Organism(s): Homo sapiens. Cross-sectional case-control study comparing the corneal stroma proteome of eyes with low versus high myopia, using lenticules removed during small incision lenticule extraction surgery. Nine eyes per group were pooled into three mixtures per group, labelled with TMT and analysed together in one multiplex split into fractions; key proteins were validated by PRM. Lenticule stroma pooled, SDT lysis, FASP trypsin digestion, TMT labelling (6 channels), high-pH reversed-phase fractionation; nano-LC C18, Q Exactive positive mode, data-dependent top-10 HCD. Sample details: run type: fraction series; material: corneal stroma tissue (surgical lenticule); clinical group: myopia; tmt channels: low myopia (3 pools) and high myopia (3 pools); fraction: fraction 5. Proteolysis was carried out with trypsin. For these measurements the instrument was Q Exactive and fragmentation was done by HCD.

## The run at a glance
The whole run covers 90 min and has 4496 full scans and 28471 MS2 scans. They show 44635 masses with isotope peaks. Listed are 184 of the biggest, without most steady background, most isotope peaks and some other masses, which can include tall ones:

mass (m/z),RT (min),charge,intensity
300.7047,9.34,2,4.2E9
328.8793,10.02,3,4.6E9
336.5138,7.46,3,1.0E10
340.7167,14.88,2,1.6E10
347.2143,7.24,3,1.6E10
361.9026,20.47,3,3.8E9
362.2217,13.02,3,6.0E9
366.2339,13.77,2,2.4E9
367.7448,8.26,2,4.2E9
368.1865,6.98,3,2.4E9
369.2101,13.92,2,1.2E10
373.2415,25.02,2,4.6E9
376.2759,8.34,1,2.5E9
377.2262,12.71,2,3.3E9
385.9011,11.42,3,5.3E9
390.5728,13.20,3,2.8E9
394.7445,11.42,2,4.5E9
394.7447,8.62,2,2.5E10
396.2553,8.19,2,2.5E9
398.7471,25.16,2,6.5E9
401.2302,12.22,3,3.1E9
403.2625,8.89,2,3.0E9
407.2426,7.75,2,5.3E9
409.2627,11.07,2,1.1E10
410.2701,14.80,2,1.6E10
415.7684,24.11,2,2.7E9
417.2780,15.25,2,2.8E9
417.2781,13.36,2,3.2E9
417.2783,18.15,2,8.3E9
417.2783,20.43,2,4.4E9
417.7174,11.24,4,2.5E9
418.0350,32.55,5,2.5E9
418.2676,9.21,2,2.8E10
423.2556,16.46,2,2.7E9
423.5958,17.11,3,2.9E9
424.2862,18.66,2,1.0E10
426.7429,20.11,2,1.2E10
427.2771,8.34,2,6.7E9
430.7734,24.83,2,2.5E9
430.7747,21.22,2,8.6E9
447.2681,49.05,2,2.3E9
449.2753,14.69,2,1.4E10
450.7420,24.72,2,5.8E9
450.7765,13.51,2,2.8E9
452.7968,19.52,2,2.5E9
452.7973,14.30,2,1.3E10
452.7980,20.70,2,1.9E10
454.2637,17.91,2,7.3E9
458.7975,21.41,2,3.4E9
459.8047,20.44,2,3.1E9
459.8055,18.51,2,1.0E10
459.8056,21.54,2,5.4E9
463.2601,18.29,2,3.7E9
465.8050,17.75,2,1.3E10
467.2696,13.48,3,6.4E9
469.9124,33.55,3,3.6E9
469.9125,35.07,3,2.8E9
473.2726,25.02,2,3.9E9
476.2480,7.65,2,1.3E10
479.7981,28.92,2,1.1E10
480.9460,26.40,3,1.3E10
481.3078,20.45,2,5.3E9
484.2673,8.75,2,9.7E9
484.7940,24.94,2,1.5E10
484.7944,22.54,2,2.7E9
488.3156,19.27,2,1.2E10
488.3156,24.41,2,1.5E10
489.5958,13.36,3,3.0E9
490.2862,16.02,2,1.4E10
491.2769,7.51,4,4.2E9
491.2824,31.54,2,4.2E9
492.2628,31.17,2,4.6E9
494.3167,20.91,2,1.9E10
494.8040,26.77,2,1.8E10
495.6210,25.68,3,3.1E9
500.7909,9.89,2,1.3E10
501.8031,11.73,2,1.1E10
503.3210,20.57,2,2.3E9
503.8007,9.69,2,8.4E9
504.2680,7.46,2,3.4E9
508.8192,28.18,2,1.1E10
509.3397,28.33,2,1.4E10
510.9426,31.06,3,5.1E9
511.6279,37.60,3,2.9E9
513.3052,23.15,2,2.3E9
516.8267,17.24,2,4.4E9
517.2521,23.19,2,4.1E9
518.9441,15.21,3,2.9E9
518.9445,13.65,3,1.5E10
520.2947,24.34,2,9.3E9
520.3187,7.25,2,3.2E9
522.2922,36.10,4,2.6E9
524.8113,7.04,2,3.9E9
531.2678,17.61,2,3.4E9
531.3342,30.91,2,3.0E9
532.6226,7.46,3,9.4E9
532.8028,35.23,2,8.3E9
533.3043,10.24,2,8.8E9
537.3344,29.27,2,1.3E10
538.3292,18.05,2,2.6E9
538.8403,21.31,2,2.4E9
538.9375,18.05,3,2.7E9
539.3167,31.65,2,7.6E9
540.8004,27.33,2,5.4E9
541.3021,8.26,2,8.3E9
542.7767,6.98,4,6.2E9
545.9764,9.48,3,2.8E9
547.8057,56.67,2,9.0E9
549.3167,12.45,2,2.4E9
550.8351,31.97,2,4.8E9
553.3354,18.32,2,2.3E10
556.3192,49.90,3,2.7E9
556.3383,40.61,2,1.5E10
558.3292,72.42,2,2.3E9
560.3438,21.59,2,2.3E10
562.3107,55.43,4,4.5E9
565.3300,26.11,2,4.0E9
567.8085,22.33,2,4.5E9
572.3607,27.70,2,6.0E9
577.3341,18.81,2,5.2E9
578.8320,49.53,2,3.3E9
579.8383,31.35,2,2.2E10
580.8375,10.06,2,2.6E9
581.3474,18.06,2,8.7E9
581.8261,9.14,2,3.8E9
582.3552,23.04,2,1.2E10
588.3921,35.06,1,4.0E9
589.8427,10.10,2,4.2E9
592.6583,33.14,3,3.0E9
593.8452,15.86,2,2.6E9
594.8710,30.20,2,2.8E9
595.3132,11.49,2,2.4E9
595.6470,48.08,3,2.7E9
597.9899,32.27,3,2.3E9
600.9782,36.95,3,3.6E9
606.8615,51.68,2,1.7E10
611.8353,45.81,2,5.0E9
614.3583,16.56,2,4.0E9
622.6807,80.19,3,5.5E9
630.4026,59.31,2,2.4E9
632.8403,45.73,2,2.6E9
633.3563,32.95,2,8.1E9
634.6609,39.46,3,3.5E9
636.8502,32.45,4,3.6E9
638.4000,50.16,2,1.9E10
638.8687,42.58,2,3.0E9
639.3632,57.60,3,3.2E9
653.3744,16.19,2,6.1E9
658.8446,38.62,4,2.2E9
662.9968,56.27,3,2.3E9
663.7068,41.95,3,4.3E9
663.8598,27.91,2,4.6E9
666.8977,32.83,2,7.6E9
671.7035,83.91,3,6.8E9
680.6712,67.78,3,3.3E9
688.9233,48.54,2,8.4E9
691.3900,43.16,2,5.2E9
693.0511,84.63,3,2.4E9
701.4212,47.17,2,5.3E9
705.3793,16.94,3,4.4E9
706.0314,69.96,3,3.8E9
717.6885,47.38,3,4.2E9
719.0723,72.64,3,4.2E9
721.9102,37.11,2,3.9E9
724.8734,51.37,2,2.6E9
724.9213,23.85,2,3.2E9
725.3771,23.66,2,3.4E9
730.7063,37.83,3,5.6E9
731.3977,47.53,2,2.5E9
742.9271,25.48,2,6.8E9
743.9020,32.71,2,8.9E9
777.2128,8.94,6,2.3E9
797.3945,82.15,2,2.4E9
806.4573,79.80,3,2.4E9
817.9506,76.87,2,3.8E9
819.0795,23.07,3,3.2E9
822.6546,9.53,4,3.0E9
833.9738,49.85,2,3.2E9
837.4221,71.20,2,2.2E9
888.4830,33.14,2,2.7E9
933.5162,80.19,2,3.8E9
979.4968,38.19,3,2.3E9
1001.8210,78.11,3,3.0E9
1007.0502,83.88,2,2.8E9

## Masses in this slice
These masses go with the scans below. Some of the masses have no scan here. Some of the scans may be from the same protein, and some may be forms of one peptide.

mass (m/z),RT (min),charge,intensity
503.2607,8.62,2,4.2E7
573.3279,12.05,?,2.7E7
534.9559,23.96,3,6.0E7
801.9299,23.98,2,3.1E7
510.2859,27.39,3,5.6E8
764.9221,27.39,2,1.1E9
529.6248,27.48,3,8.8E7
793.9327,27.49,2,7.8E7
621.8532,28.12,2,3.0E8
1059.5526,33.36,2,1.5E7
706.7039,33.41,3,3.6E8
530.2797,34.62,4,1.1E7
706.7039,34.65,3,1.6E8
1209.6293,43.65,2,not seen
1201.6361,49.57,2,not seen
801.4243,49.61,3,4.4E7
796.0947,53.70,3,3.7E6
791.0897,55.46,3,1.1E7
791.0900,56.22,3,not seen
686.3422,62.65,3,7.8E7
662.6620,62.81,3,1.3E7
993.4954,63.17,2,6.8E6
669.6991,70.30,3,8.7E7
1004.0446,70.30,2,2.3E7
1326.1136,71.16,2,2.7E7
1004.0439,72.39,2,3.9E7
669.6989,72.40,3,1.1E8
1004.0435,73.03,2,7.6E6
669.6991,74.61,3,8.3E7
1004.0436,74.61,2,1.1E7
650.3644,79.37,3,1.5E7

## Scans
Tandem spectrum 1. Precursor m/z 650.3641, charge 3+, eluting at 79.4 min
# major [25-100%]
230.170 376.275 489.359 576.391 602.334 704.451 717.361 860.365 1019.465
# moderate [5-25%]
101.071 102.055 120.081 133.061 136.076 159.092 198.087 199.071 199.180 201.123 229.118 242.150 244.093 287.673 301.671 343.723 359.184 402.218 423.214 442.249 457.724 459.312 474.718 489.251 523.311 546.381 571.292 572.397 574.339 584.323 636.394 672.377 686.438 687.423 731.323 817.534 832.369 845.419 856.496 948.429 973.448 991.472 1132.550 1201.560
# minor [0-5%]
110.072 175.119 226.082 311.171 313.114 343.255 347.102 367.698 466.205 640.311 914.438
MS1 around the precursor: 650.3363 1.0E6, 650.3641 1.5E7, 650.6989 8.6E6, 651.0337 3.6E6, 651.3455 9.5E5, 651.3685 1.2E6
Peptide call: (tmt)-GDSIDQCALIQSIK(tmt) - very strong
Source protein: Collagen alpha-3(VI) chain (COL6A3, P12111)
Labelled peaks: y1+ (376.275); y2+ (489.359); y3+ (576.391); y4+ (704.451); y5+ (817.534); b2+ (402.218); b3+ (489.251); b4+ (602.334); b5+ (717.361); b6+ (845.419); b7+ (948.429); b8+ (1019.465); b9+ (1132.550); y4-H2O+ (686.438); y4-NH3+ (687.423); y4-H2O++ (343.723); b4-H2O+ (584.323); a4+ (574.339); a8+ (991.472); int(SI) (201.123); int(ID) (229.118); int(IQ) (242.150); int(DQ) (244.093); int(DQC) (347.102); immonium Q (101.071); tag ion (230.170)

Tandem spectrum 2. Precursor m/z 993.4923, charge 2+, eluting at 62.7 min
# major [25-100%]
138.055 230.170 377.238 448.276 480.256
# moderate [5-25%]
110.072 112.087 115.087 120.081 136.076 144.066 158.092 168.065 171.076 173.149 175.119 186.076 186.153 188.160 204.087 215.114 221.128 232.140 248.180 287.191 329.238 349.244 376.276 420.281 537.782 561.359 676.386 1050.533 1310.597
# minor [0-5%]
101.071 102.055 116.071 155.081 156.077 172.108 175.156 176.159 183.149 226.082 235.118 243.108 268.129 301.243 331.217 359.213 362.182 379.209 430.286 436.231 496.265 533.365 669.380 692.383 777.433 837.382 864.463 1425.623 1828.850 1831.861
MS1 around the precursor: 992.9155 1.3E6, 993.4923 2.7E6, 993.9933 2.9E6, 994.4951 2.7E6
Peptide call: (tmt)-FALDTSEGVNQDTFGR - very strong
Source protein: Collagen alpha-3(VI) chain (COL6A3, P12111)
Labelled peaks: y1+ (175.119); y2+ (232.140); y3+ (379.209); y4+ (480.256); y7+ (837.382); y12+ (1310.597); y13+ (1425.623); b1+ (377.238); b2+ (448.276); b3+ (561.359); b4+ (676.386); b5+ (777.433); b6+ (864.463); b8+ (1050.533); y1-NH3+ (158.092); y2-NH3+ (215.114); y3-NH3+ (362.182); a1+ (349.244); a2+ (420.281); a3+ (533.365); int(NQ) (243.108); immonium Q (101.071); immonium E (102.055); immonium R-NH3 (112.087); immonium F (120.081); tag ion (230.170)

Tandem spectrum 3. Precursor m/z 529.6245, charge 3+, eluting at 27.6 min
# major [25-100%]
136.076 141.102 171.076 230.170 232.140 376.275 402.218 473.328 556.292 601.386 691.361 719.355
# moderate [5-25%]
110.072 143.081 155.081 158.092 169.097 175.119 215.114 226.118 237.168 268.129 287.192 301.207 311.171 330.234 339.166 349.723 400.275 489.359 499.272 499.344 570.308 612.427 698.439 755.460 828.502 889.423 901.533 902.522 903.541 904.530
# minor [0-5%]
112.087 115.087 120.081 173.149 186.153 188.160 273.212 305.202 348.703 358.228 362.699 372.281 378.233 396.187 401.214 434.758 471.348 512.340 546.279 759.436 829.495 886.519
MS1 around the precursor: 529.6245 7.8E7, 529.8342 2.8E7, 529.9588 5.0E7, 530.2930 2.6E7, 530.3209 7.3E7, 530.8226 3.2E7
Peptide call: (tmt)-GDPGYP(ox)GPAGPK(tmt) - strong
Source protein: Collagen alpha-3(VI) chain (COL6A3, P12111)
Labelled peaks: y1+ (376.275); y2+ (473.328); y2++ (237.168); y4+ (601.386); y5+ (698.439); y5++ (349.723); y6+ (755.460); y6++ (378.233); y7++ (434.758); b1+ (287.192); b2+ (402.218); b3+ (499.272); b4+ (556.292); b5+ (719.355); b7+ (889.423); y3-H2O+ (512.340); a5+ (691.361); int(PA-CO) (141.102); int(P(ox)G-CO) (143.081); int(PG) (155.081); int(PA) (169.097); int(P(ox)G) (171.076); int(GPA) (226.118); int(P(ox)GP) (268.129); int(P(ox)GPA) (339.166); int(P(ox)GPAG) (396.187); immonium Y (136.076); tag ion (230.170)

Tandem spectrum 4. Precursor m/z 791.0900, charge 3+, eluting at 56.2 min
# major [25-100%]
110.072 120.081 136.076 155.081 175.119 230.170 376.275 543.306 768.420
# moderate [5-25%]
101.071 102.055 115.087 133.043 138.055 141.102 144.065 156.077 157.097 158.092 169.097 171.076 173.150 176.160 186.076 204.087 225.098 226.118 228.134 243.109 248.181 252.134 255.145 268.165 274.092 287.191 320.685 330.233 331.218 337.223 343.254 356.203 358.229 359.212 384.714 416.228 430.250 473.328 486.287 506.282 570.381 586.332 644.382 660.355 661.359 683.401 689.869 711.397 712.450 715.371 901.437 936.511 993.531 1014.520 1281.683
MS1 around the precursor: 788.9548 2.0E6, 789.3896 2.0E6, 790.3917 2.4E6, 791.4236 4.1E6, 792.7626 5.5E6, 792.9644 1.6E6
Peptide call: (tmt)-GAQGPAGPAGPPGLIGEQ(deam)GISGPR - very strong
Source protein: Collagen alpha-3(VI) chain (COL6A3, P12111)
Labelled peaks: y1+ (175.119); y4+ (416.228); y6+ (586.332); y7+ (715.371); y9+ (901.437); y10+ (1014.520); y13+ (1281.683); y14++ (689.869); b1+ (287.191); b2+ (358.229); b3+ (486.287); b4+ (543.306); b6+ (711.397); b7+ (768.420); b9+ (936.511); b10+ (993.531); y1-NH3+ (158.092); y2-NH3+ (255.145); a2+ (330.233); a6+ (683.401); int(GPA) (226.118); int(GPP) (252.134); int(PGL) (268.165); immonium Q (101.071); immonium E (102.055); tag ion (230.170)

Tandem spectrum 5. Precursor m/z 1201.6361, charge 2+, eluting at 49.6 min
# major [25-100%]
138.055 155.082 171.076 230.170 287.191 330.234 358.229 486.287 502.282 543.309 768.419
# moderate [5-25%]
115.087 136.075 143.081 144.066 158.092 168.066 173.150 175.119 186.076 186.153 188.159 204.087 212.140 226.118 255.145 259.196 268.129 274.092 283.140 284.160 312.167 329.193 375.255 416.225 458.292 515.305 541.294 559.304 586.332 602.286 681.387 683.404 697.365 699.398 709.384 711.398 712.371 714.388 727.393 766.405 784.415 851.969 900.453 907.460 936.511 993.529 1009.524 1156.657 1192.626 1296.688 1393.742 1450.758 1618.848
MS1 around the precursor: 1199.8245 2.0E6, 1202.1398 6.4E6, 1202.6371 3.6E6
Against scan 4, this peptide measures about 31.01 Da heavier. The peaks in common include scan 4's b1+, b2+, b3+, b4+, y1+, y4+ and y6+.
Peptide call: (tmt)-GAQGP(ox)AGPAGPP(ox)GLIGEQGISGPR - weak; or (tmt)-GAQGPAGPAGP(ox)P(ox)GLIGEQGISGPR - very weak
Source protein: Collagen alpha-3(VI) chain (COL6A3, P12111), if the peptide is right
Labelled peaks, assuming the first: y1+ (175.119); y3+ (329.193); y4+ (416.225); y6+ (586.332); y7+ (714.388); y9+ (900.453); y13+ (1296.688); y14+ (1393.742); y15+ (1450.758); y17+ (1618.848); b1+ (287.191); b2+ (358.229); b3+ (486.287); b4+ (543.309); b6+ (727.393); b7+ (784.415); b10+ (1009.524); y1-NH3+ (158.092); y2-NH3+ (255.145); y3-NH3+ (312.167); b6-H2O+ (709.384); b7-H2O+ (766.405); a1+ (259.196); a2+ (330.234); a3+ (458.292); a6+ (699.398); prec-H2O++ (1192.626); int(GP(ox)-CO) (143.081); int(GP) (155.082); int(GP(ox)) (171.076); int(AGP) (226.118); int(GPP(ox)) (268.129); int(GPAG) (283.140); int(P(ox)GL) (284.160); tag ion (230.170)

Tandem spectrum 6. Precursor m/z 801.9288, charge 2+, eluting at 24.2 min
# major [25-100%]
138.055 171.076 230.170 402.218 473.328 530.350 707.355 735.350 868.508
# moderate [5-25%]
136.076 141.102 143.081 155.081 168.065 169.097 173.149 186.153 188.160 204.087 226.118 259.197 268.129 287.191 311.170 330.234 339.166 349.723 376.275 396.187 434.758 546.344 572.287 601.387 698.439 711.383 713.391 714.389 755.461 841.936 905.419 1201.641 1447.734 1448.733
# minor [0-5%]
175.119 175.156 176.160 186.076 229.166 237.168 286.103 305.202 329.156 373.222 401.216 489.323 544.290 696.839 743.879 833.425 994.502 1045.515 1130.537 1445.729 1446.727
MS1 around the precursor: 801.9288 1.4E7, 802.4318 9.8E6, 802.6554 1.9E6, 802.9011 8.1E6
Against scan 3, this peptide measures about 15.99 Da heavier. Shared peaks include that scan's b1+, b2+, y1+, y2+, y4+, y5+, y6+ and y7++. Moved by the same mass: scan 3's b4+ to 572.287, b5+ to 735.350, b7+ to 905.419.
Peptide call: (tmt)-GDP(ox)GYP(ox)GPAGPK(tmt) - moderate
Source protein: Collagen alpha-3(VI) chain (COL6A3, P12111), if the peptide is right
Labelled peaks: y1+ (376.275); y2+ (473.328); y3+ (530.350); y4+ (601.387); y5+ (698.439); y6+ (755.461); y7+ (868.508); y7++ (434.758); y10+ (1201.641); b1+ (287.191); b2+ (402.218); b4+ (572.287); b5+ (735.350); b7+ (905.419); b10+ (1130.537); a1+ (259.197); a4+ (544.290); a5+ (707.355); int(PA-CO) (141.102); int(P(ox)G-CO) (143.081); int(GP) (155.081); int(PA) (169.097); int(P(ox)G) (171.076); int(GPA) (226.118); int(P(ox)GP) (268.129); int(DP(ox)G) (286.103); int(P(ox)GPA) (339.166); int(P(ox)GPAG) (396.187); immonium Y (136.076); tag ion (230.170)

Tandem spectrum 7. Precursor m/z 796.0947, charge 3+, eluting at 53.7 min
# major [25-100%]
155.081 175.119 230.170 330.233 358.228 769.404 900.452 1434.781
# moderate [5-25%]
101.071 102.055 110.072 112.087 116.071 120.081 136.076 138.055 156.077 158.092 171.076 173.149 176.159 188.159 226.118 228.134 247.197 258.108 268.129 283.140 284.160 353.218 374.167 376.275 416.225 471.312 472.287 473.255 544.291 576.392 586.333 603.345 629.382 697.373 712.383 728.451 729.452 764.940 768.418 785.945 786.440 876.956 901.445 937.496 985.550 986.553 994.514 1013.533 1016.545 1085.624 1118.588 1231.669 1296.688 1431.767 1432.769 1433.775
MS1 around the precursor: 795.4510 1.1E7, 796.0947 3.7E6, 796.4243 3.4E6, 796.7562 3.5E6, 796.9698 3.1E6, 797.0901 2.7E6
Peptide call: (tmt)-GAQGPAGPAGPP(ox)GLIGEQGISGPR - weak
Source protein: Collagen alpha-3(VI) chain (COL6A3, P12111), if the peptide is right
Labelled peaks: y1+ (175.119); y4+ (416.225); y6+ (586.333); y9+ (900.452); y10+ (1013.533); y13+ (1296.688); y14++ (697.373); b2+ (358.228); b7+ (768.418); y1-NH3+ (158.092); a2+ (330.233); int(GPA) (226.118); int(GPP(ox)) (268.129); int(QGP) (283.140); int(P(ox)GL) (284.160); immonium Q (101.071); immonium E (102.055); immonium R-NH3 (112.087); tag ion (230.170)

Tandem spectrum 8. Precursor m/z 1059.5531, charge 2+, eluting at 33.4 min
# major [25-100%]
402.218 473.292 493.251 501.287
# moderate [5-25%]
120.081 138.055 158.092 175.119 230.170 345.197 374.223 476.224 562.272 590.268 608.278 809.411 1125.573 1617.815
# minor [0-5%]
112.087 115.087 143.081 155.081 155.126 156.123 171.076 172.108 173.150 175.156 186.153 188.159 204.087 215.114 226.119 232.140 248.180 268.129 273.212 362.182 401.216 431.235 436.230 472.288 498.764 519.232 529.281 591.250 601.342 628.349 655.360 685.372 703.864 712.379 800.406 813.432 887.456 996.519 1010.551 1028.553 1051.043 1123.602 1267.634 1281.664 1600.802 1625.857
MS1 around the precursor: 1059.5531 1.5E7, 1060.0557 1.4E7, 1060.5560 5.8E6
Peptide call: (tmt)-DGVPGGPGETGK(tmt)N(deam)GGFGR - very strong
Source protein: Collagen alpha-3(VI) chain (COL6A3, P12111)
Labelled peaks: y1+ (175.119); y2+ (232.140); y4+ (436.230); y5+ (493.251); y6+ (608.278); y9+ (1123.602); y12++ (703.864); y15+ (1617.815); y15++ (809.411); y17++ (887.456); b1+ (345.197); b2+ (402.218); b3+ (501.287); b5+ (655.360); b6+ (712.379); b13+ (1625.857); b13++ (813.432); y1-NH3+ (158.092); y2-NH3+ (215.114); y3-NH3+ (362.182); y5-NH3+ (476.224); y6-NH3+ (591.250); y15-NH3+ (1600.802); y15-H2O++ (800.406); a2+ (374.223); a3+ (473.292); prec-NH3++ (1051.043); int(PG) (155.081); immonium R-NH3 (112.087); immonium F (120.081); tag ion (230.170)

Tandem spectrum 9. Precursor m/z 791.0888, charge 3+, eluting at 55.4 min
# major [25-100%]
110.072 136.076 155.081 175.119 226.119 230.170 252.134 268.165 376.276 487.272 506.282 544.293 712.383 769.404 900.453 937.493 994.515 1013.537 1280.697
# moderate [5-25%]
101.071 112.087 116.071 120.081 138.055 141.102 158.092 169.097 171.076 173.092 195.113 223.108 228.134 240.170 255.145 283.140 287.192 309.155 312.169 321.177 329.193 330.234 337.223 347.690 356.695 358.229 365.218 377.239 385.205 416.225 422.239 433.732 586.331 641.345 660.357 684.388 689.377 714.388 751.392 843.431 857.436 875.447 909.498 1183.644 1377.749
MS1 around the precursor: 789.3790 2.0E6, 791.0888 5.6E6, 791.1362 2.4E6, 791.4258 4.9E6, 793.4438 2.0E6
Same precursor as scan 4. A modification may sit on another residue here, which would move the fragments between the two sites. Shared peaks include scan 4's b1+, b2+, y1+, y4+ and y6+.
Peptide call: (tmt)-GAQ(deam)GPAGPAGPPGLIGEQGISGPR - very strong
Source protein: Collagen alpha-3(VI) chain (COL6A3, P12111)
Labelled peaks: y1+ (175.119); y3+ (329.193); y4+ (416.225); y6+ (586.331); y7+ (714.388); y8+ (843.431); y9+ (900.453); y10+ (1013.537); y12+ (1183.644); y13+ (1280.697); y14+ (1377.749); y14++ (689.377); b1+ (287.192); b2+ (358.229); b3+ (487.272); b4+ (544.293); b5+ (641.345); b6+ (712.383); b7+ (769.404); b9+ (937.493); b10+ (994.515); y1-NH3+ (158.092); y2-NH3+ (255.145); y3-NH3+ (312.169); b7-H2O+ (751.392); a2+ (330.234); a6+ (684.388); a9+ (909.498); int(PA-CO) (141.102); int(GP) (155.081); int(PA) (169.097); int(PP) (195.113); int(GPA) (226.119); int(GPP) (252.134); int(PGL) (268.165); int(GPAG) (283.140); int(GPPG) (309.155); int(PPGL) (365.218); immonium Q (101.071); immonium R-NH3 (112.087); tag ion (230.170)

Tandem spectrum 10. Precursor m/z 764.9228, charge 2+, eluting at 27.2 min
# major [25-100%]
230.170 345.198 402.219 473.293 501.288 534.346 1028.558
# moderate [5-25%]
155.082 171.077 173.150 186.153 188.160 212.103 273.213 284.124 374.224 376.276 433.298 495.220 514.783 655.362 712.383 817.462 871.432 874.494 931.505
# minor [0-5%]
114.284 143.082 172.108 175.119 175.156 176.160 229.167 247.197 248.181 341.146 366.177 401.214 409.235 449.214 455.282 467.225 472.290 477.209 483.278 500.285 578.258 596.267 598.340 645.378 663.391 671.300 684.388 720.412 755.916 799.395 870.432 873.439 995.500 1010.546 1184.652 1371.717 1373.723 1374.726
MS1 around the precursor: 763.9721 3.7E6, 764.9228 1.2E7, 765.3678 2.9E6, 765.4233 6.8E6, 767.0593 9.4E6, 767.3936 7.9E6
Relative to scan 8, the neutral mass is about 589.26 Da lighter. Recurring here: that scan's b1+, b2+, b3+, b5+ and b6+. Shifted by that mass, divided by the ion's charge: scan 8's y9+ to 534.346 (y3+ here), y12++ to 409.235 (y6++ here), y15+ to 1028.558 (y9+ here), y15++ to 514.783 (y9++ here).
Peptide call: (tmt)-DGVPGGPGETGK(tmt) - very strong
Source protein: Collagen alpha-3(VI) chain (COL6A3, P12111)
Labelled peaks: y1+ (376.276); y2+ (433.298); y3+ (534.346); y4+ (663.391); y5+ (720.412); y6+ (817.462); y6++ (409.235); y8+ (931.505); y9+ (1028.558); y9++ (514.783); y11+ (1184.652); b1+ (345.198); b2+ (402.219); b3+ (501.288); b4+ (598.340); b5+ (655.362); b6+ (712.383); b9+ (995.500); y4-H2O+ (645.378); y9-H2O+ (1010.546); b3-H2O+ (483.278); a2+ (374.224); a3+ (473.293); a6+ (684.388); prec-H2O++ (755.916); int(PG) (155.082); int(PGG) (212.103); int(PGE) (284.124); int(GPGE) (341.146); int(PGGPG) (366.177); int(PGGPGE) (495.220); tag ion (230.170)

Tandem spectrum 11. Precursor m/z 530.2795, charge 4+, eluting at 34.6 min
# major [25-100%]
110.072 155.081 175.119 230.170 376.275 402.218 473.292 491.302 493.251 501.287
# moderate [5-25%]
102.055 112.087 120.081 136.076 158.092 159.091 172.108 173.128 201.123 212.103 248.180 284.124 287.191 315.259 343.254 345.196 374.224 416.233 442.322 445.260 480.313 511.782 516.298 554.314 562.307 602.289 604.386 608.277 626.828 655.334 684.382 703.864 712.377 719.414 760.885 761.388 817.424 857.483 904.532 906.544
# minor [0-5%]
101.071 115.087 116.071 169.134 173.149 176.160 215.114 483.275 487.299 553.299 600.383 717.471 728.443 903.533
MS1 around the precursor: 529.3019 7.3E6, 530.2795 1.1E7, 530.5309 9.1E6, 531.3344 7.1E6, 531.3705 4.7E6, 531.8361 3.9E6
Same neutral mass as scan 8, at another charge. Shared peaks include that scan's b1+, b2+, b3+, b6+, y1+, y5+, y6+ and y12++.
Peptide call: (tmt)-DGVPGGPGETGK(tmt)N(deam)GGFGR - very strong
Source protein: Collagen alpha-3(VI) chain (COL6A3, P12111)
Labelled peaks: y1+ (175.119); y5+ (493.251); y6+ (608.277); y7++ (483.275); y8++ (511.782); y9++ (562.307); y10++ (626.828); y11++ (655.334); y12++ (703.864); y14++ (760.885); b1+ (345.196); b2+ (402.218); b3+ (501.287); b6+ (712.377); y1-NH3+ (158.092); y2-NH3+ (215.114); y9-H2O++ (553.299); a2+ (374.224); a3+ (473.292); a6+ (684.382); int(PG) (155.081); int(PGG) (212.103); int(PGE) (284.124); immonium E (102.055); immonium R-NH3 (112.087); immonium F (120.081); tag ion (230.170); y14++ isotope (761.388)

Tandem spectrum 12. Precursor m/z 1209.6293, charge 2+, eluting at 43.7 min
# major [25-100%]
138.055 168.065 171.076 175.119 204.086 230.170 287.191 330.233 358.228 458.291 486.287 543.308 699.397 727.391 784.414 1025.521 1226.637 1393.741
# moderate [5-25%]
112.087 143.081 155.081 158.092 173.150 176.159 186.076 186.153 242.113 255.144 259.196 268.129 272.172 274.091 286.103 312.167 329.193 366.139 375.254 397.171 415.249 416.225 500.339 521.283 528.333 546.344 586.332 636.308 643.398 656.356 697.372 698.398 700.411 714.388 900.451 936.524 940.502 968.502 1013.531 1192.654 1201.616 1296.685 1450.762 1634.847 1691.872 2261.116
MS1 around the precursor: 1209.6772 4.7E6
Compared with scan 4, this peptide measures about 47.00 Da heavier. The peaks in common include scan 4's b1+, b2+, b3+, b4+, y1+, y4+ and y6+.
Peptide call: (tmt)-GAQGP(ox)AGP(ox)AGPP(ox)GLIGEQGISGPR - moderate
Source protein: Collagen alpha-3(VI) chain (COL6A3, P12111), if the peptide is right
Labelled peaks: y1+ (175.119); y2+ (272.172); y3+ (329.193); y4+ (416.225); y6+ (586.332); y7+ (714.388); y9+ (900.451); y10+ (1013.531); y13+ (1296.685); y14+ (1393.741); y14++ (697.372); y15+ (1450.762); y17+ (1634.847); y18+ (1691.872); b1+ (287.191); b2+ (358.228); b3+ (486.287); b4+ (543.308); b5+ (656.356); b6+ (727.391); b7+ (784.414); b9+ (968.502); b10+ (1025.521); y1-NH3+ (158.092); y2-NH3+ (255.144); y3-NH3+ (312.167); a1+ (259.196); a2+ (330.233); a3+ (458.291); a6+ (699.397); a9+ (940.502); int(GP(ox)-CO) (143.081); int(GP) (155.081); int(GP(ox)) (171.076); int(GP(ox)A) (242.113); int(GPP(ox)) (268.129); immonium R-NH3 (112.087); tag ion (230.170)

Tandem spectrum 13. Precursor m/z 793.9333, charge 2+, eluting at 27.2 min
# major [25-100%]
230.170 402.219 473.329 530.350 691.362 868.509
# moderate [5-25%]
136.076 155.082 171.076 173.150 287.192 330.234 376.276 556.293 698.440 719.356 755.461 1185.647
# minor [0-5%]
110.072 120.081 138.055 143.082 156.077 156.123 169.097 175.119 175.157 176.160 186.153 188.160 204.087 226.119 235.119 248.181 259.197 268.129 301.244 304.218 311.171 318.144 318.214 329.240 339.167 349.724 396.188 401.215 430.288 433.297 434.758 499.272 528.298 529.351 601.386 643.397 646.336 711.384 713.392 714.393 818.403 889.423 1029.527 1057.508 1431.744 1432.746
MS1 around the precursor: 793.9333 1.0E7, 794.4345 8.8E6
The same neutral mass as scan 3, at another charge and at about the same time. Shared peaks include that scan's b5+, b7+, y1+, y2+, y4+, y5+, y6+ and y7++.
Peptide call: (tmt)-GDPGYP(ox)GPAGPK(tmt) - strong
Source protein: Collagen alpha-3(VI) chain (COL6A3, P12111)
Labelled peaks: y1+ (376.276); y2+ (473.329); y3+ (530.350); y4+ (601.386); y5+ (698.440); y6+ (755.461); y7+ (868.509); y7++ (434.758); y10+ (1185.647); b1+ (287.192); b2+ (402.219); b3+ (499.272); b4+ (556.293); b5+ (719.356); b7+ (889.423); b9+ (1057.508); a1+ (259.197); a4+ (528.298); a5+ (691.362); a9+ (1029.527); int(P(ox)G-CO) (143.082); int(PG) (155.082); int(PA) (169.097); int(P(ox)G) (171.076); int(GPA) (226.119); int(P(ox)GP) (268.129); int(PGY) (318.144); int(P(ox)GPA) (339.167); int(P(ox)GPAG) (396.188); immonium Y (136.076); tag ion (230.170)

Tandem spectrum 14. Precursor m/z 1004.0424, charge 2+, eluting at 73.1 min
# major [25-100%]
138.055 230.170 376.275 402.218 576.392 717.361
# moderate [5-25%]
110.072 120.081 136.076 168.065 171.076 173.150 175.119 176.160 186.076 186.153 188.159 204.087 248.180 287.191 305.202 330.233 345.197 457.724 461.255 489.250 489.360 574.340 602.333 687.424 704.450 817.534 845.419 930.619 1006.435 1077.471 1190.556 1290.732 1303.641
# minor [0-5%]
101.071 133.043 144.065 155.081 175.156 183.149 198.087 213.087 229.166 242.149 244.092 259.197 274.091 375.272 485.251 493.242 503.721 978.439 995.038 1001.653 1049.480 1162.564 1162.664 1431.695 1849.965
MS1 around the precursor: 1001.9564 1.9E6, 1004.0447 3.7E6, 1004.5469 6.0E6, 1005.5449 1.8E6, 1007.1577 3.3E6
Compared with scan 1, the neutral mass is about 58.00 Da heavier. Recurring here: scan 1's b3+, b4+, b5+, y1+, y2+, y3+, y4+ and y5+. Moved by the same mass: scan 1's b7+ to 1006.435, b8+ to 1077.471, b9+ to 1190.556.
Peptide call: (tmt)-GDSIDQ(deam)C(cam)ALIQSIK(tmt) - very strong
Source protein: Collagen alpha-3(VI) chain (COL6A3, P12111)
Labelled peaks: y1+ (376.275); y2+ (489.360); y3+ (576.392); y4+ (704.450); y5+ (817.534); y6+ (930.619); y7+ (1001.653); y9+ (1290.732); b1+ (287.191); b2+ (402.218); b3+ (489.250); b4+ (602.333); b5+ (717.361); b7+ (1006.435); b8+ (1077.471); b9+ (1190.556); b10+ (1303.641); b11+ (1431.695); y4-NH3+ (687.424); a1+ (259.197); a3+ (461.255); a4+ (574.340); a7+ (978.439); a8+ (1049.480); a9+ (1162.564); prec-H2O++ (995.038); int(IQ) (242.149); immonium Q (101.071); immonium C(cam) (133.043); tag ion (230.170)

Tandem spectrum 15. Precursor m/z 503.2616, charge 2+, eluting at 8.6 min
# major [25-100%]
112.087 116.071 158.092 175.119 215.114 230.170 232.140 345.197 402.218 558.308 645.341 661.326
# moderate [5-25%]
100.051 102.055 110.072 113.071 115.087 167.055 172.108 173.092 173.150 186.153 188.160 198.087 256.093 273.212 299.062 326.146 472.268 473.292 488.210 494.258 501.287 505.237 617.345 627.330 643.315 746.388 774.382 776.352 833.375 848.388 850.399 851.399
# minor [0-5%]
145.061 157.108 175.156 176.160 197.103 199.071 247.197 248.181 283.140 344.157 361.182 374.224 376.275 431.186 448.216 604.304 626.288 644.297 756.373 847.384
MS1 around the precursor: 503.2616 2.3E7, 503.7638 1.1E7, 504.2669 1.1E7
Peptide call: (tmt)-DGVGSEGR - very strong
Source protein: Collagen alpha-3(VI) chain (COL6A3, P12111)
Labelled peaks: y1+ (175.119); y2+ (232.140); y3+ (361.182); y4+ (448.216); y5+ (505.237); y6+ (604.304); y7+ (661.326); b1+ (345.197); b2+ (402.218); b3+ (501.287); b4+ (558.308); b5+ (645.341); b6+ (774.382); y1-H2O+ (157.108); y1-NH3+ (158.092); y2-NH3+ (215.114); y3-NH3+ (344.157); y4-NH3+ (431.186); y5-NH3+ (488.210); y7-H2O+ (643.315); y7-NH3+ (644.297); b5-H2O+ (627.330); b6-H2O+ (756.373); a2+ (374.224); a3+ (473.292); a5+ (617.345); a6+ (746.388); prec-H2O++ (494.258); int(GS) (145.061); immonium E (102.055); immonium R-NH3 (112.087); tag ion (230.170)

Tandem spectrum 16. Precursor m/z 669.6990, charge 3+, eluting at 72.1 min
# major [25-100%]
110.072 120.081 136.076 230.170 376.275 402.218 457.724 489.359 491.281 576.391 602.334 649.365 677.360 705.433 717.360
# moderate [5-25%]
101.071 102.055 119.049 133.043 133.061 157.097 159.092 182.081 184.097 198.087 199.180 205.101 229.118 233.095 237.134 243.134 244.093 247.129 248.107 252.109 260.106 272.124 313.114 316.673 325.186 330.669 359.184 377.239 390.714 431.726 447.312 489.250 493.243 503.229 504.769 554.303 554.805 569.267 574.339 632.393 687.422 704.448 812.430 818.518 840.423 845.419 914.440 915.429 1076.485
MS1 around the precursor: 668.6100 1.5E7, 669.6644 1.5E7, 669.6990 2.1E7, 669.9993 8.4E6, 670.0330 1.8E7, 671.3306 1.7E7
Same neutral mass as scan 14, at another charge. A modification may sit on another residue here, which would move the fragments between the two sites. The peaks in common include that scan's b2+, b3+, b4+, b5+, y1+, y2+ and y3+.
Peptide call: (tmt)-GDSIDQC(cam)ALIQ(deam)SIK(tmt) - very strong
Source protein: Collagen alpha-3(VI) chain (COL6A3, P12111)
Labelled peaks: y1+ (376.275); y2+ (489.359); y3+ (576.391); y4+ (705.433); y5+ (818.518); b2+ (402.218); b3+ (489.250); b4+ (602.334); b5+ (717.360); b6+ (845.419); b8+ (1076.485); y4-H2O+ (687.422); a4+ (574.339); immonium Q (101.071); immonium C(cam) (133.043); tag ion (230.170)

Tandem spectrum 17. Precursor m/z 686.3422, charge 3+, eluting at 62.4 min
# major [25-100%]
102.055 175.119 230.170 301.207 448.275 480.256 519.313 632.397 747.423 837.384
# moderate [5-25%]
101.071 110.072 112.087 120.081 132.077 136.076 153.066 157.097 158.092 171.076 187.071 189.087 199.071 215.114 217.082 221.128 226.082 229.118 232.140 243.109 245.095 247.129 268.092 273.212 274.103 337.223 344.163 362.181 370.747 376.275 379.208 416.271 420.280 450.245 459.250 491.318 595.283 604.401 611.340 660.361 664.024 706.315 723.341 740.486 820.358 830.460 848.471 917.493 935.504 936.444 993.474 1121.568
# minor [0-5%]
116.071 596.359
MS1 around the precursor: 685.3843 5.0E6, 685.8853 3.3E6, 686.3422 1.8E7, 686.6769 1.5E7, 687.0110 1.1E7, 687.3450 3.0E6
Relative to scan 2, this peptide measures about 71.03 Da heavier. Shared peaks include scan 2's y1+, y2+, y3+, y4+ and y7+. Moved by the same mass: that scan's b1+ to 448.275 (b2+ here), b2+ to 519.313 (b3+ here), b3+ to 632.397 (b4+ here), b4+ to 747.423 (b5+ here), b5+ to 848.471 (b6+ here).
Peptide call: (tmt)-AFALDTSEGVNQDTFGR - very strong
Source protein: Collagen alpha-3(VI) chain (COL6A3, P12111)
Labelled peaks: y1+ (175.119); y2+ (232.140); y3+ (379.208); y4+ (480.256); y5+ (595.283); y6+ (723.341); y7+ (837.384); y9+ (993.474); b1+ (301.207); b2+ (448.275); b3+ (519.313); b4+ (632.397); b5+ (747.423); b6+ (848.471); b7+ (935.504); b9+ (1121.568); y1-NH3+ (158.092); y2-NH3+ (215.114); y6-NH3+ (706.315); y7-NH3+ (820.358); b6-H2O+ (830.460); b7-H2O+ (917.493); a1+ (273.212); a2+ (420.280); a3+ (491.318); a4+ (604.401); int(GV) (157.097); int(TS-H2O) (171.076); int(EG) (187.071); int(TS) (189.087); int(DT-H2O) (199.071); int(DT) (217.082); int(LD) (229.118); int(NQ) (243.109); int(SEG) (274.103); immonium Q (101.071); immonium E (102.055); immonium R-NH3 (112.087); immonium F (120.081); tag ion (230.170)

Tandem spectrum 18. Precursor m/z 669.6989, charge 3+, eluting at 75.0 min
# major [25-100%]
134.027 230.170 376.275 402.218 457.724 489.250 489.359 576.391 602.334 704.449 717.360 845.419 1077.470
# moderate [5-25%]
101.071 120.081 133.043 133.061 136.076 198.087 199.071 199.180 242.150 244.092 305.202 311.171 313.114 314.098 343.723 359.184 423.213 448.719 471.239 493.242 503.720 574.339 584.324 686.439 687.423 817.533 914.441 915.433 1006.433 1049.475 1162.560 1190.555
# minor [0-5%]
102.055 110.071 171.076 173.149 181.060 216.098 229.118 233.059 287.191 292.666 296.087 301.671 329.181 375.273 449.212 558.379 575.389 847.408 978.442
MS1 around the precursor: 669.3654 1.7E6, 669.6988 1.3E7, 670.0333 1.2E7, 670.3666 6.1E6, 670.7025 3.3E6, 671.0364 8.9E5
The same precursor as scan 16, but 3 min later. A modification may sit on another residue here, which would move the fragments between the two sites. The peaks in common include that scan's b2+, b3+, b4+, b5+, y1+, y2+ and y3+.
Peptide call: (tmt)-GDSIDQ(deam)C(cam)ALIQSIK(tmt) - strong
Source protein: Collagen alpha-3(VI) chain (COL6A3, P12111)
Labelled peaks: y1+ (376.275); y2+ (489.359); y3+ (576.391); y4+ (704.449); y5+ (817.533); b1+ (287.191); b2+ (402.218); b3+ (489.250); b4+ (602.334); b5+ (717.360); b7+ (1006.433); b8+ (1077.470); b9+ (1190.555); y3-H2O+ (558.379); y4-H2O+ (686.439); y4-NH3+ (687.423); y4-H2O++ (343.723); b3-H2O+ (471.239); b4-H2O+ (584.324); a4+ (574.339); a7+ (978.442); a8+ (1049.475); a9+ (1162.560); int(QS-H2O) (198.087); int(QS) (216.098); int(ID) (229.118); int(IQ) (242.150); int(IQS-H2O) (311.171); int(IQS) (329.181); immonium Q (101.071); immonium C(cam) (133.043); tag ion (230.170)

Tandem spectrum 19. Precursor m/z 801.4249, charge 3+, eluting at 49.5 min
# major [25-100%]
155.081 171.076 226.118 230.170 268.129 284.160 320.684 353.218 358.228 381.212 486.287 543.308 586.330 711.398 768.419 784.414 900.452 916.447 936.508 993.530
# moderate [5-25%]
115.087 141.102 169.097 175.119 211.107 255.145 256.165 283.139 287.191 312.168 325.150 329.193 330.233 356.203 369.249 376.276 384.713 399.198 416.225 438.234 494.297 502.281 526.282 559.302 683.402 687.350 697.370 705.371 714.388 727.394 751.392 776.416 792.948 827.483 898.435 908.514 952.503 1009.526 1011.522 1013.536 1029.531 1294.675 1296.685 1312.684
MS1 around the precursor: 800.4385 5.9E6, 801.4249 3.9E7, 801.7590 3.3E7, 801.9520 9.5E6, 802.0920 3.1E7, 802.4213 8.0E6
Peptide call: no confident match

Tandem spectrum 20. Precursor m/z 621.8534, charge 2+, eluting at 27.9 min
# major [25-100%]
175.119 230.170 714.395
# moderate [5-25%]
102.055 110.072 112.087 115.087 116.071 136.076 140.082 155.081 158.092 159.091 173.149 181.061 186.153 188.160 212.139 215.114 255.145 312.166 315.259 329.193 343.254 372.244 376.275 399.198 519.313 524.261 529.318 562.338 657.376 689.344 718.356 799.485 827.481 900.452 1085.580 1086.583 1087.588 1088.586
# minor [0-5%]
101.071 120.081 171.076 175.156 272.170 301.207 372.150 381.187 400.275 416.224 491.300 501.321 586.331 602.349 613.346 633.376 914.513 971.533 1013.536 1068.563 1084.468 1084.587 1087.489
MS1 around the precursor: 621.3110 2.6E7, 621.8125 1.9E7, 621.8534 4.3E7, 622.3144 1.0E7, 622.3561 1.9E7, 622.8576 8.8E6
Compared with scan 9, the neutral mass is about 1128.55 Da lighter. The peaks in common include scan 9's y1+, y3+, y4+, y6+ and y9+.
Peptide call: (tmt)-IGEQGISGPR - very strong
Source protein: Collagen alpha-3(VI) chain (COL6A3, P12111)
Labelled peaks: y1+ (175.119); y2+ (272.170); y3+ (329.193); y4+ (416.224); y6+ (586.331); y9+ (900.452); b1+ (343.254); b2+ (400.275); b3+ (529.318); b4+ (657.376); b5+ (714.395); b6+ (827.481); b7+ (914.513); b8+ (971.533); y1-NH3+ (158.092); y2-NH3+ (255.145); y3-NH3+ (312.166); y4-NH3+ (399.198); a1+ (315.259); a3+ (501.321); a6+ (799.485); prec-NH3++ (613.346); int(GEQG) (372.150); immonium Q (101.071); immonium E (102.055); immonium R-NH3 (112.087); tag ion (230.170)

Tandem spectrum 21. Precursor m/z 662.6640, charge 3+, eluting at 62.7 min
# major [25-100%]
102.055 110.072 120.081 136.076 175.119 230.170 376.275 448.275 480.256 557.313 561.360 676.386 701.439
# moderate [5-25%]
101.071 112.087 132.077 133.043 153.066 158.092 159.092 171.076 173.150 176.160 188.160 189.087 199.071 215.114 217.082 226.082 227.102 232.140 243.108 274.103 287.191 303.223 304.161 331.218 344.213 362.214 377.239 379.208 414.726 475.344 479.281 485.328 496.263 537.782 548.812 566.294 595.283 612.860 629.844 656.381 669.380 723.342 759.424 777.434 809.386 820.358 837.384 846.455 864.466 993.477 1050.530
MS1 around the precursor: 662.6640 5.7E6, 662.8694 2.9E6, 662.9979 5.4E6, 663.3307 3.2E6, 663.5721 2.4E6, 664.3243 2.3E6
Same neutral mass as scan 2, in a different charge state and at about the same time. Recurring here: that scan's b5+, b6+, b8+, y1+, y2+, y3+, y4+ and y7+.
Peptide call: (tmt)-FALDTSEGVNQDTFGR - very strong
Source protein: Collagen alpha-3(VI) chain (COL6A3, P12111)
Labelled peaks: y1+ (175.119); y2+ (232.140); y3+ (379.208); y4+ (480.256); y5+ (595.283); y6+ (723.342); y7+ (837.384); y9+ (993.477); b1+ (377.239); b2+ (448.275); b3+ (561.360); b4+ (676.386); b5+ (777.434); b6+ (864.466); b8+ (1050.530); y1-NH3+ (158.092); y2-NH3+ (215.114); y7-NH3+ (820.358); b5-H2O+ (759.424); b6-H2O+ (846.455); int(SEG) (274.103); immonium Q (101.071); immonium E (102.055); immonium R-NH3 (112.087); immonium F (120.081); tag ion (230.170)

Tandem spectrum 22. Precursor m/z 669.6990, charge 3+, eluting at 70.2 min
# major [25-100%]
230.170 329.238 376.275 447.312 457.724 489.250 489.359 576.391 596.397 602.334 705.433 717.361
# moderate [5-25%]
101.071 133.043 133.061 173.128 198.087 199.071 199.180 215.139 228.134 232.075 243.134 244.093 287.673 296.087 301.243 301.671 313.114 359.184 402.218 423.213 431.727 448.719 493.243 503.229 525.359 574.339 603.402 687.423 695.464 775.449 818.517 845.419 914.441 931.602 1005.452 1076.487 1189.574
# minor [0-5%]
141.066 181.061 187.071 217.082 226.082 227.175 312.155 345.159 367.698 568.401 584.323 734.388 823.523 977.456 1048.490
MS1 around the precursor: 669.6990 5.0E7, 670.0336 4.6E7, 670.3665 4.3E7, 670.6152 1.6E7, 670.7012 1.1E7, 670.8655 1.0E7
The same precursor as scan 16, but 2 min earlier. Recurring here: scan 16's b5+, b6+, b8+, y1+, y2+, y3+, y4+ and y5+.
Peptide call: (tmt)-GDSIDQC(cam)ALIQ(deam)SIK(tmt) - very strong
Source protein: Collagen alpha-3(VI) chain (COL6A3, P12111)
Labelled peaks: y1+ (376.275); y2+ (489.359); y3+ (576.391); y4+ (705.433); y5+ (818.517); y6+ (931.602); b2+ (402.218); b3+ (489.250); b4+ (602.334); b5+ (717.361); b6+ (845.419); b7+ (1005.452); b8+ (1076.487); b9+ (1189.574); y4-H2O+ (687.423); b4-H2O+ (584.323); a4+ (574.339); a7+ (977.456); a8+ (1048.490); int(Q(deam)S-H2O) (199.071); int(LI-CO) (199.180); int(IQ(deam)-CO) (215.139); int(Q(deam)S) (217.082); int(LI) (227.175); int(C(cam)A) (232.075); int(IQ(deam)) (243.134); int(DQ) (244.093); int(C(cam)AL) (345.159); immonium Q (101.071); immonium C(cam) (133.043); tag ion (230.170)

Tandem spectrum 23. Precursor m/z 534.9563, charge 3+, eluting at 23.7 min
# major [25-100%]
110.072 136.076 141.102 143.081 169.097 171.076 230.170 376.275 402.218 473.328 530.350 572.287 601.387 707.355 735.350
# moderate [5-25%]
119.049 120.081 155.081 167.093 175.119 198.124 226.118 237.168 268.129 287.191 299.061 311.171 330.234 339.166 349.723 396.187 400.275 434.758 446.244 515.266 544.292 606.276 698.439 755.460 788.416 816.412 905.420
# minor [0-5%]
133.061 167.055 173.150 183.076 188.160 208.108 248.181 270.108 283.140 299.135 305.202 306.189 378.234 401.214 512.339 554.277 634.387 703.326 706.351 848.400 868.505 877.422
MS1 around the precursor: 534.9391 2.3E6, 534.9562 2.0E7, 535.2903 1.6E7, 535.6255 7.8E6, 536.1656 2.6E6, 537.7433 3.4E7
Relative to scan 13, the neutral mass is about 16.00 Da heavier. The peaks in common include that scan's y1+, y2+, y3+, y4+, y5+, y6+, y7+ and y7++. Moved by the same mass: scan 13's b3+ to 515.266, b4+ to 572.287, b5+ to 735.350, b7+ to 905.420.
Peptide call: (tmt)-GDP(ox)GYP(ox)GPAGPK(tmt) - strong
Source protein: Collagen alpha-3(VI) chain (COL6A3, P12111)
Labelled peaks: y1+ (376.275); y2+ (473.328); y2++ (237.168); y3+ (530.350); y4+ (601.387); y5+ (698.439); y5++ (349.723); y6+ (755.460); y6++ (378.234); y7+ (868.505); y7++ (434.758); b1+ (287.191); b2+ (402.218); b3+ (515.266); b4+ (572.287); b5+ (735.350); b6+ (848.400); b7+ (905.420); y3-H2O+ (512.339); b4-H2O+ (554.277); a4+ (544.292); a5+ (707.355); a7+ (877.422); int(PA-CO) (141.102); int(P(ox)G-CO) (143.081); int(GP) (155.081); int(PA) (169.097); int(P(ox)G) (171.076); int(GPA) (226.118); int(P(ox)GP) (268.129); int(GPAG) (283.140); int(P(ox)GPA) (339.166); int(P(ox)GPAG) (396.187); immonium Y (136.076); tag ion (230.170)

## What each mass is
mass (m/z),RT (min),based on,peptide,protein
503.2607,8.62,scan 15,(tmt)-DGVGSEGR,COL6A3
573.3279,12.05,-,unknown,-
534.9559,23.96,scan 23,(tmt)-GDP(ox)GYP(ox)GPAGPK(tmt),COL6A3
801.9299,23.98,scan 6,(tmt)-GDP(ox)GYP(ox)GPAGPK(tmt) (uncertain),"COL6A3, if the peptide is right"
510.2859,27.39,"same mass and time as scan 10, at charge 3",(tmt)-DGVPGGPGETGK(tmt),COL6A3
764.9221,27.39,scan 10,(tmt)-DGVPGGPGETGK(tmt),COL6A3
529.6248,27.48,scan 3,(tmt)-GDPGYP(ox)GPAGPK(tmt),COL6A3
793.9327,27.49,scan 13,(tmt)-GDPGYP(ox)GPAGPK(tmt),COL6A3
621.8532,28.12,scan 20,(tmt)-IGEQGISGPR,COL6A3
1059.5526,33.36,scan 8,(tmt)-DGVPGGPGETGK(tmt)N(deam)GGFGR,COL6A3
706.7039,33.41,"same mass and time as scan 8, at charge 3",(tmt)-DGVPGGPGETGK(tmt)N(deam)GGFGR,COL6A3
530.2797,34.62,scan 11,(tmt)-DGVPGGPGETGK(tmt)N(deam)GGFGR,COL6A3
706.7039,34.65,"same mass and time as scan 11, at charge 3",(tmt)-DGVPGGPGETGK(tmt)N(deam)GGFGR,COL6A3
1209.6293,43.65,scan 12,(tmt)-GAQGP(ox)AGP(ox)AGPP(ox)GLIGEQGISGPR (uncertain),"COL6A3, if the peptide is right"
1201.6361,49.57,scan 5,(tmt)-GAQGP(ox)AGPAGPP(ox)GLIGEQGISGPR (uncertain),"COL6A3, if the peptide is right"
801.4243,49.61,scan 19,unknown,-
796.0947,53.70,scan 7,(tmt)-GAQGPAGPAGPP(ox)GLIGEQGISGPR (only a guess),"COL6A3, if the peptide is right"
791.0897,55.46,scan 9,(tmt)-GAQ(deam)GPAGPAGPPGLIGEQGISGPR,COL6A3
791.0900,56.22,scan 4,(tmt)-GAQGPAGPAGPPGLIGEQ(deam)GISGPR,COL6A3
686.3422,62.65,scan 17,(tmt)-AFALDTSEGVNQDTFGR,COL6A3
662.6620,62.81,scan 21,(tmt)-FALDTSEGVNQDTFGR,COL6A3
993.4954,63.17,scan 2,(tmt)-FALDTSEGVNQDTFGR,COL6A3
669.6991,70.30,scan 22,(tmt)-GDSIDQC(cam)ALIQ(deam)SIK(tmt),COL6A3
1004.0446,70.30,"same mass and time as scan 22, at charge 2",(tmt)-GDSIDQC(cam)ALIQ(deam)SIK(tmt),COL6A3
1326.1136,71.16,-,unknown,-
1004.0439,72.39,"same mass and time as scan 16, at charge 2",(tmt)-GDSIDQC(cam)ALIQ(deam)SIK(tmt),COL6A3
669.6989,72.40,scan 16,(tmt)-GDSIDQC(cam)ALIQ(deam)SIK(tmt),COL6A3
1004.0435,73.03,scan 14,(tmt)-GDSIDQ(deam)C(cam)ALIQSIK(tmt),COL6A3
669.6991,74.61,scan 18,(tmt)-GDSIDQ(deam)C(cam)ALIQSIK(tmt),COL6A3
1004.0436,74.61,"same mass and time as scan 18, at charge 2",(tmt)-GDSIDQ(deam)C(cam)ALIQSIK(tmt),COL6A3
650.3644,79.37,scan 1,(tmt)-GDSIDQCALIQSIK(tmt),COL6A3

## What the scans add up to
- Scans 1, 2, 3, 4, 8, 9, 10, 11, 13, 14, 15, 16, 17, 18, 20, 21, 22 and 23: 9 peptides of Collagen alpha-3(VI) chain (COL6A3, P12111). These scans cover residues 2185-2202, 2228-2251, 2299-2306, 2356-2367, 2371-2384 and 2404-2420 of its 3177 residues. Scans 5, 6, 7 and 12 may belong here too.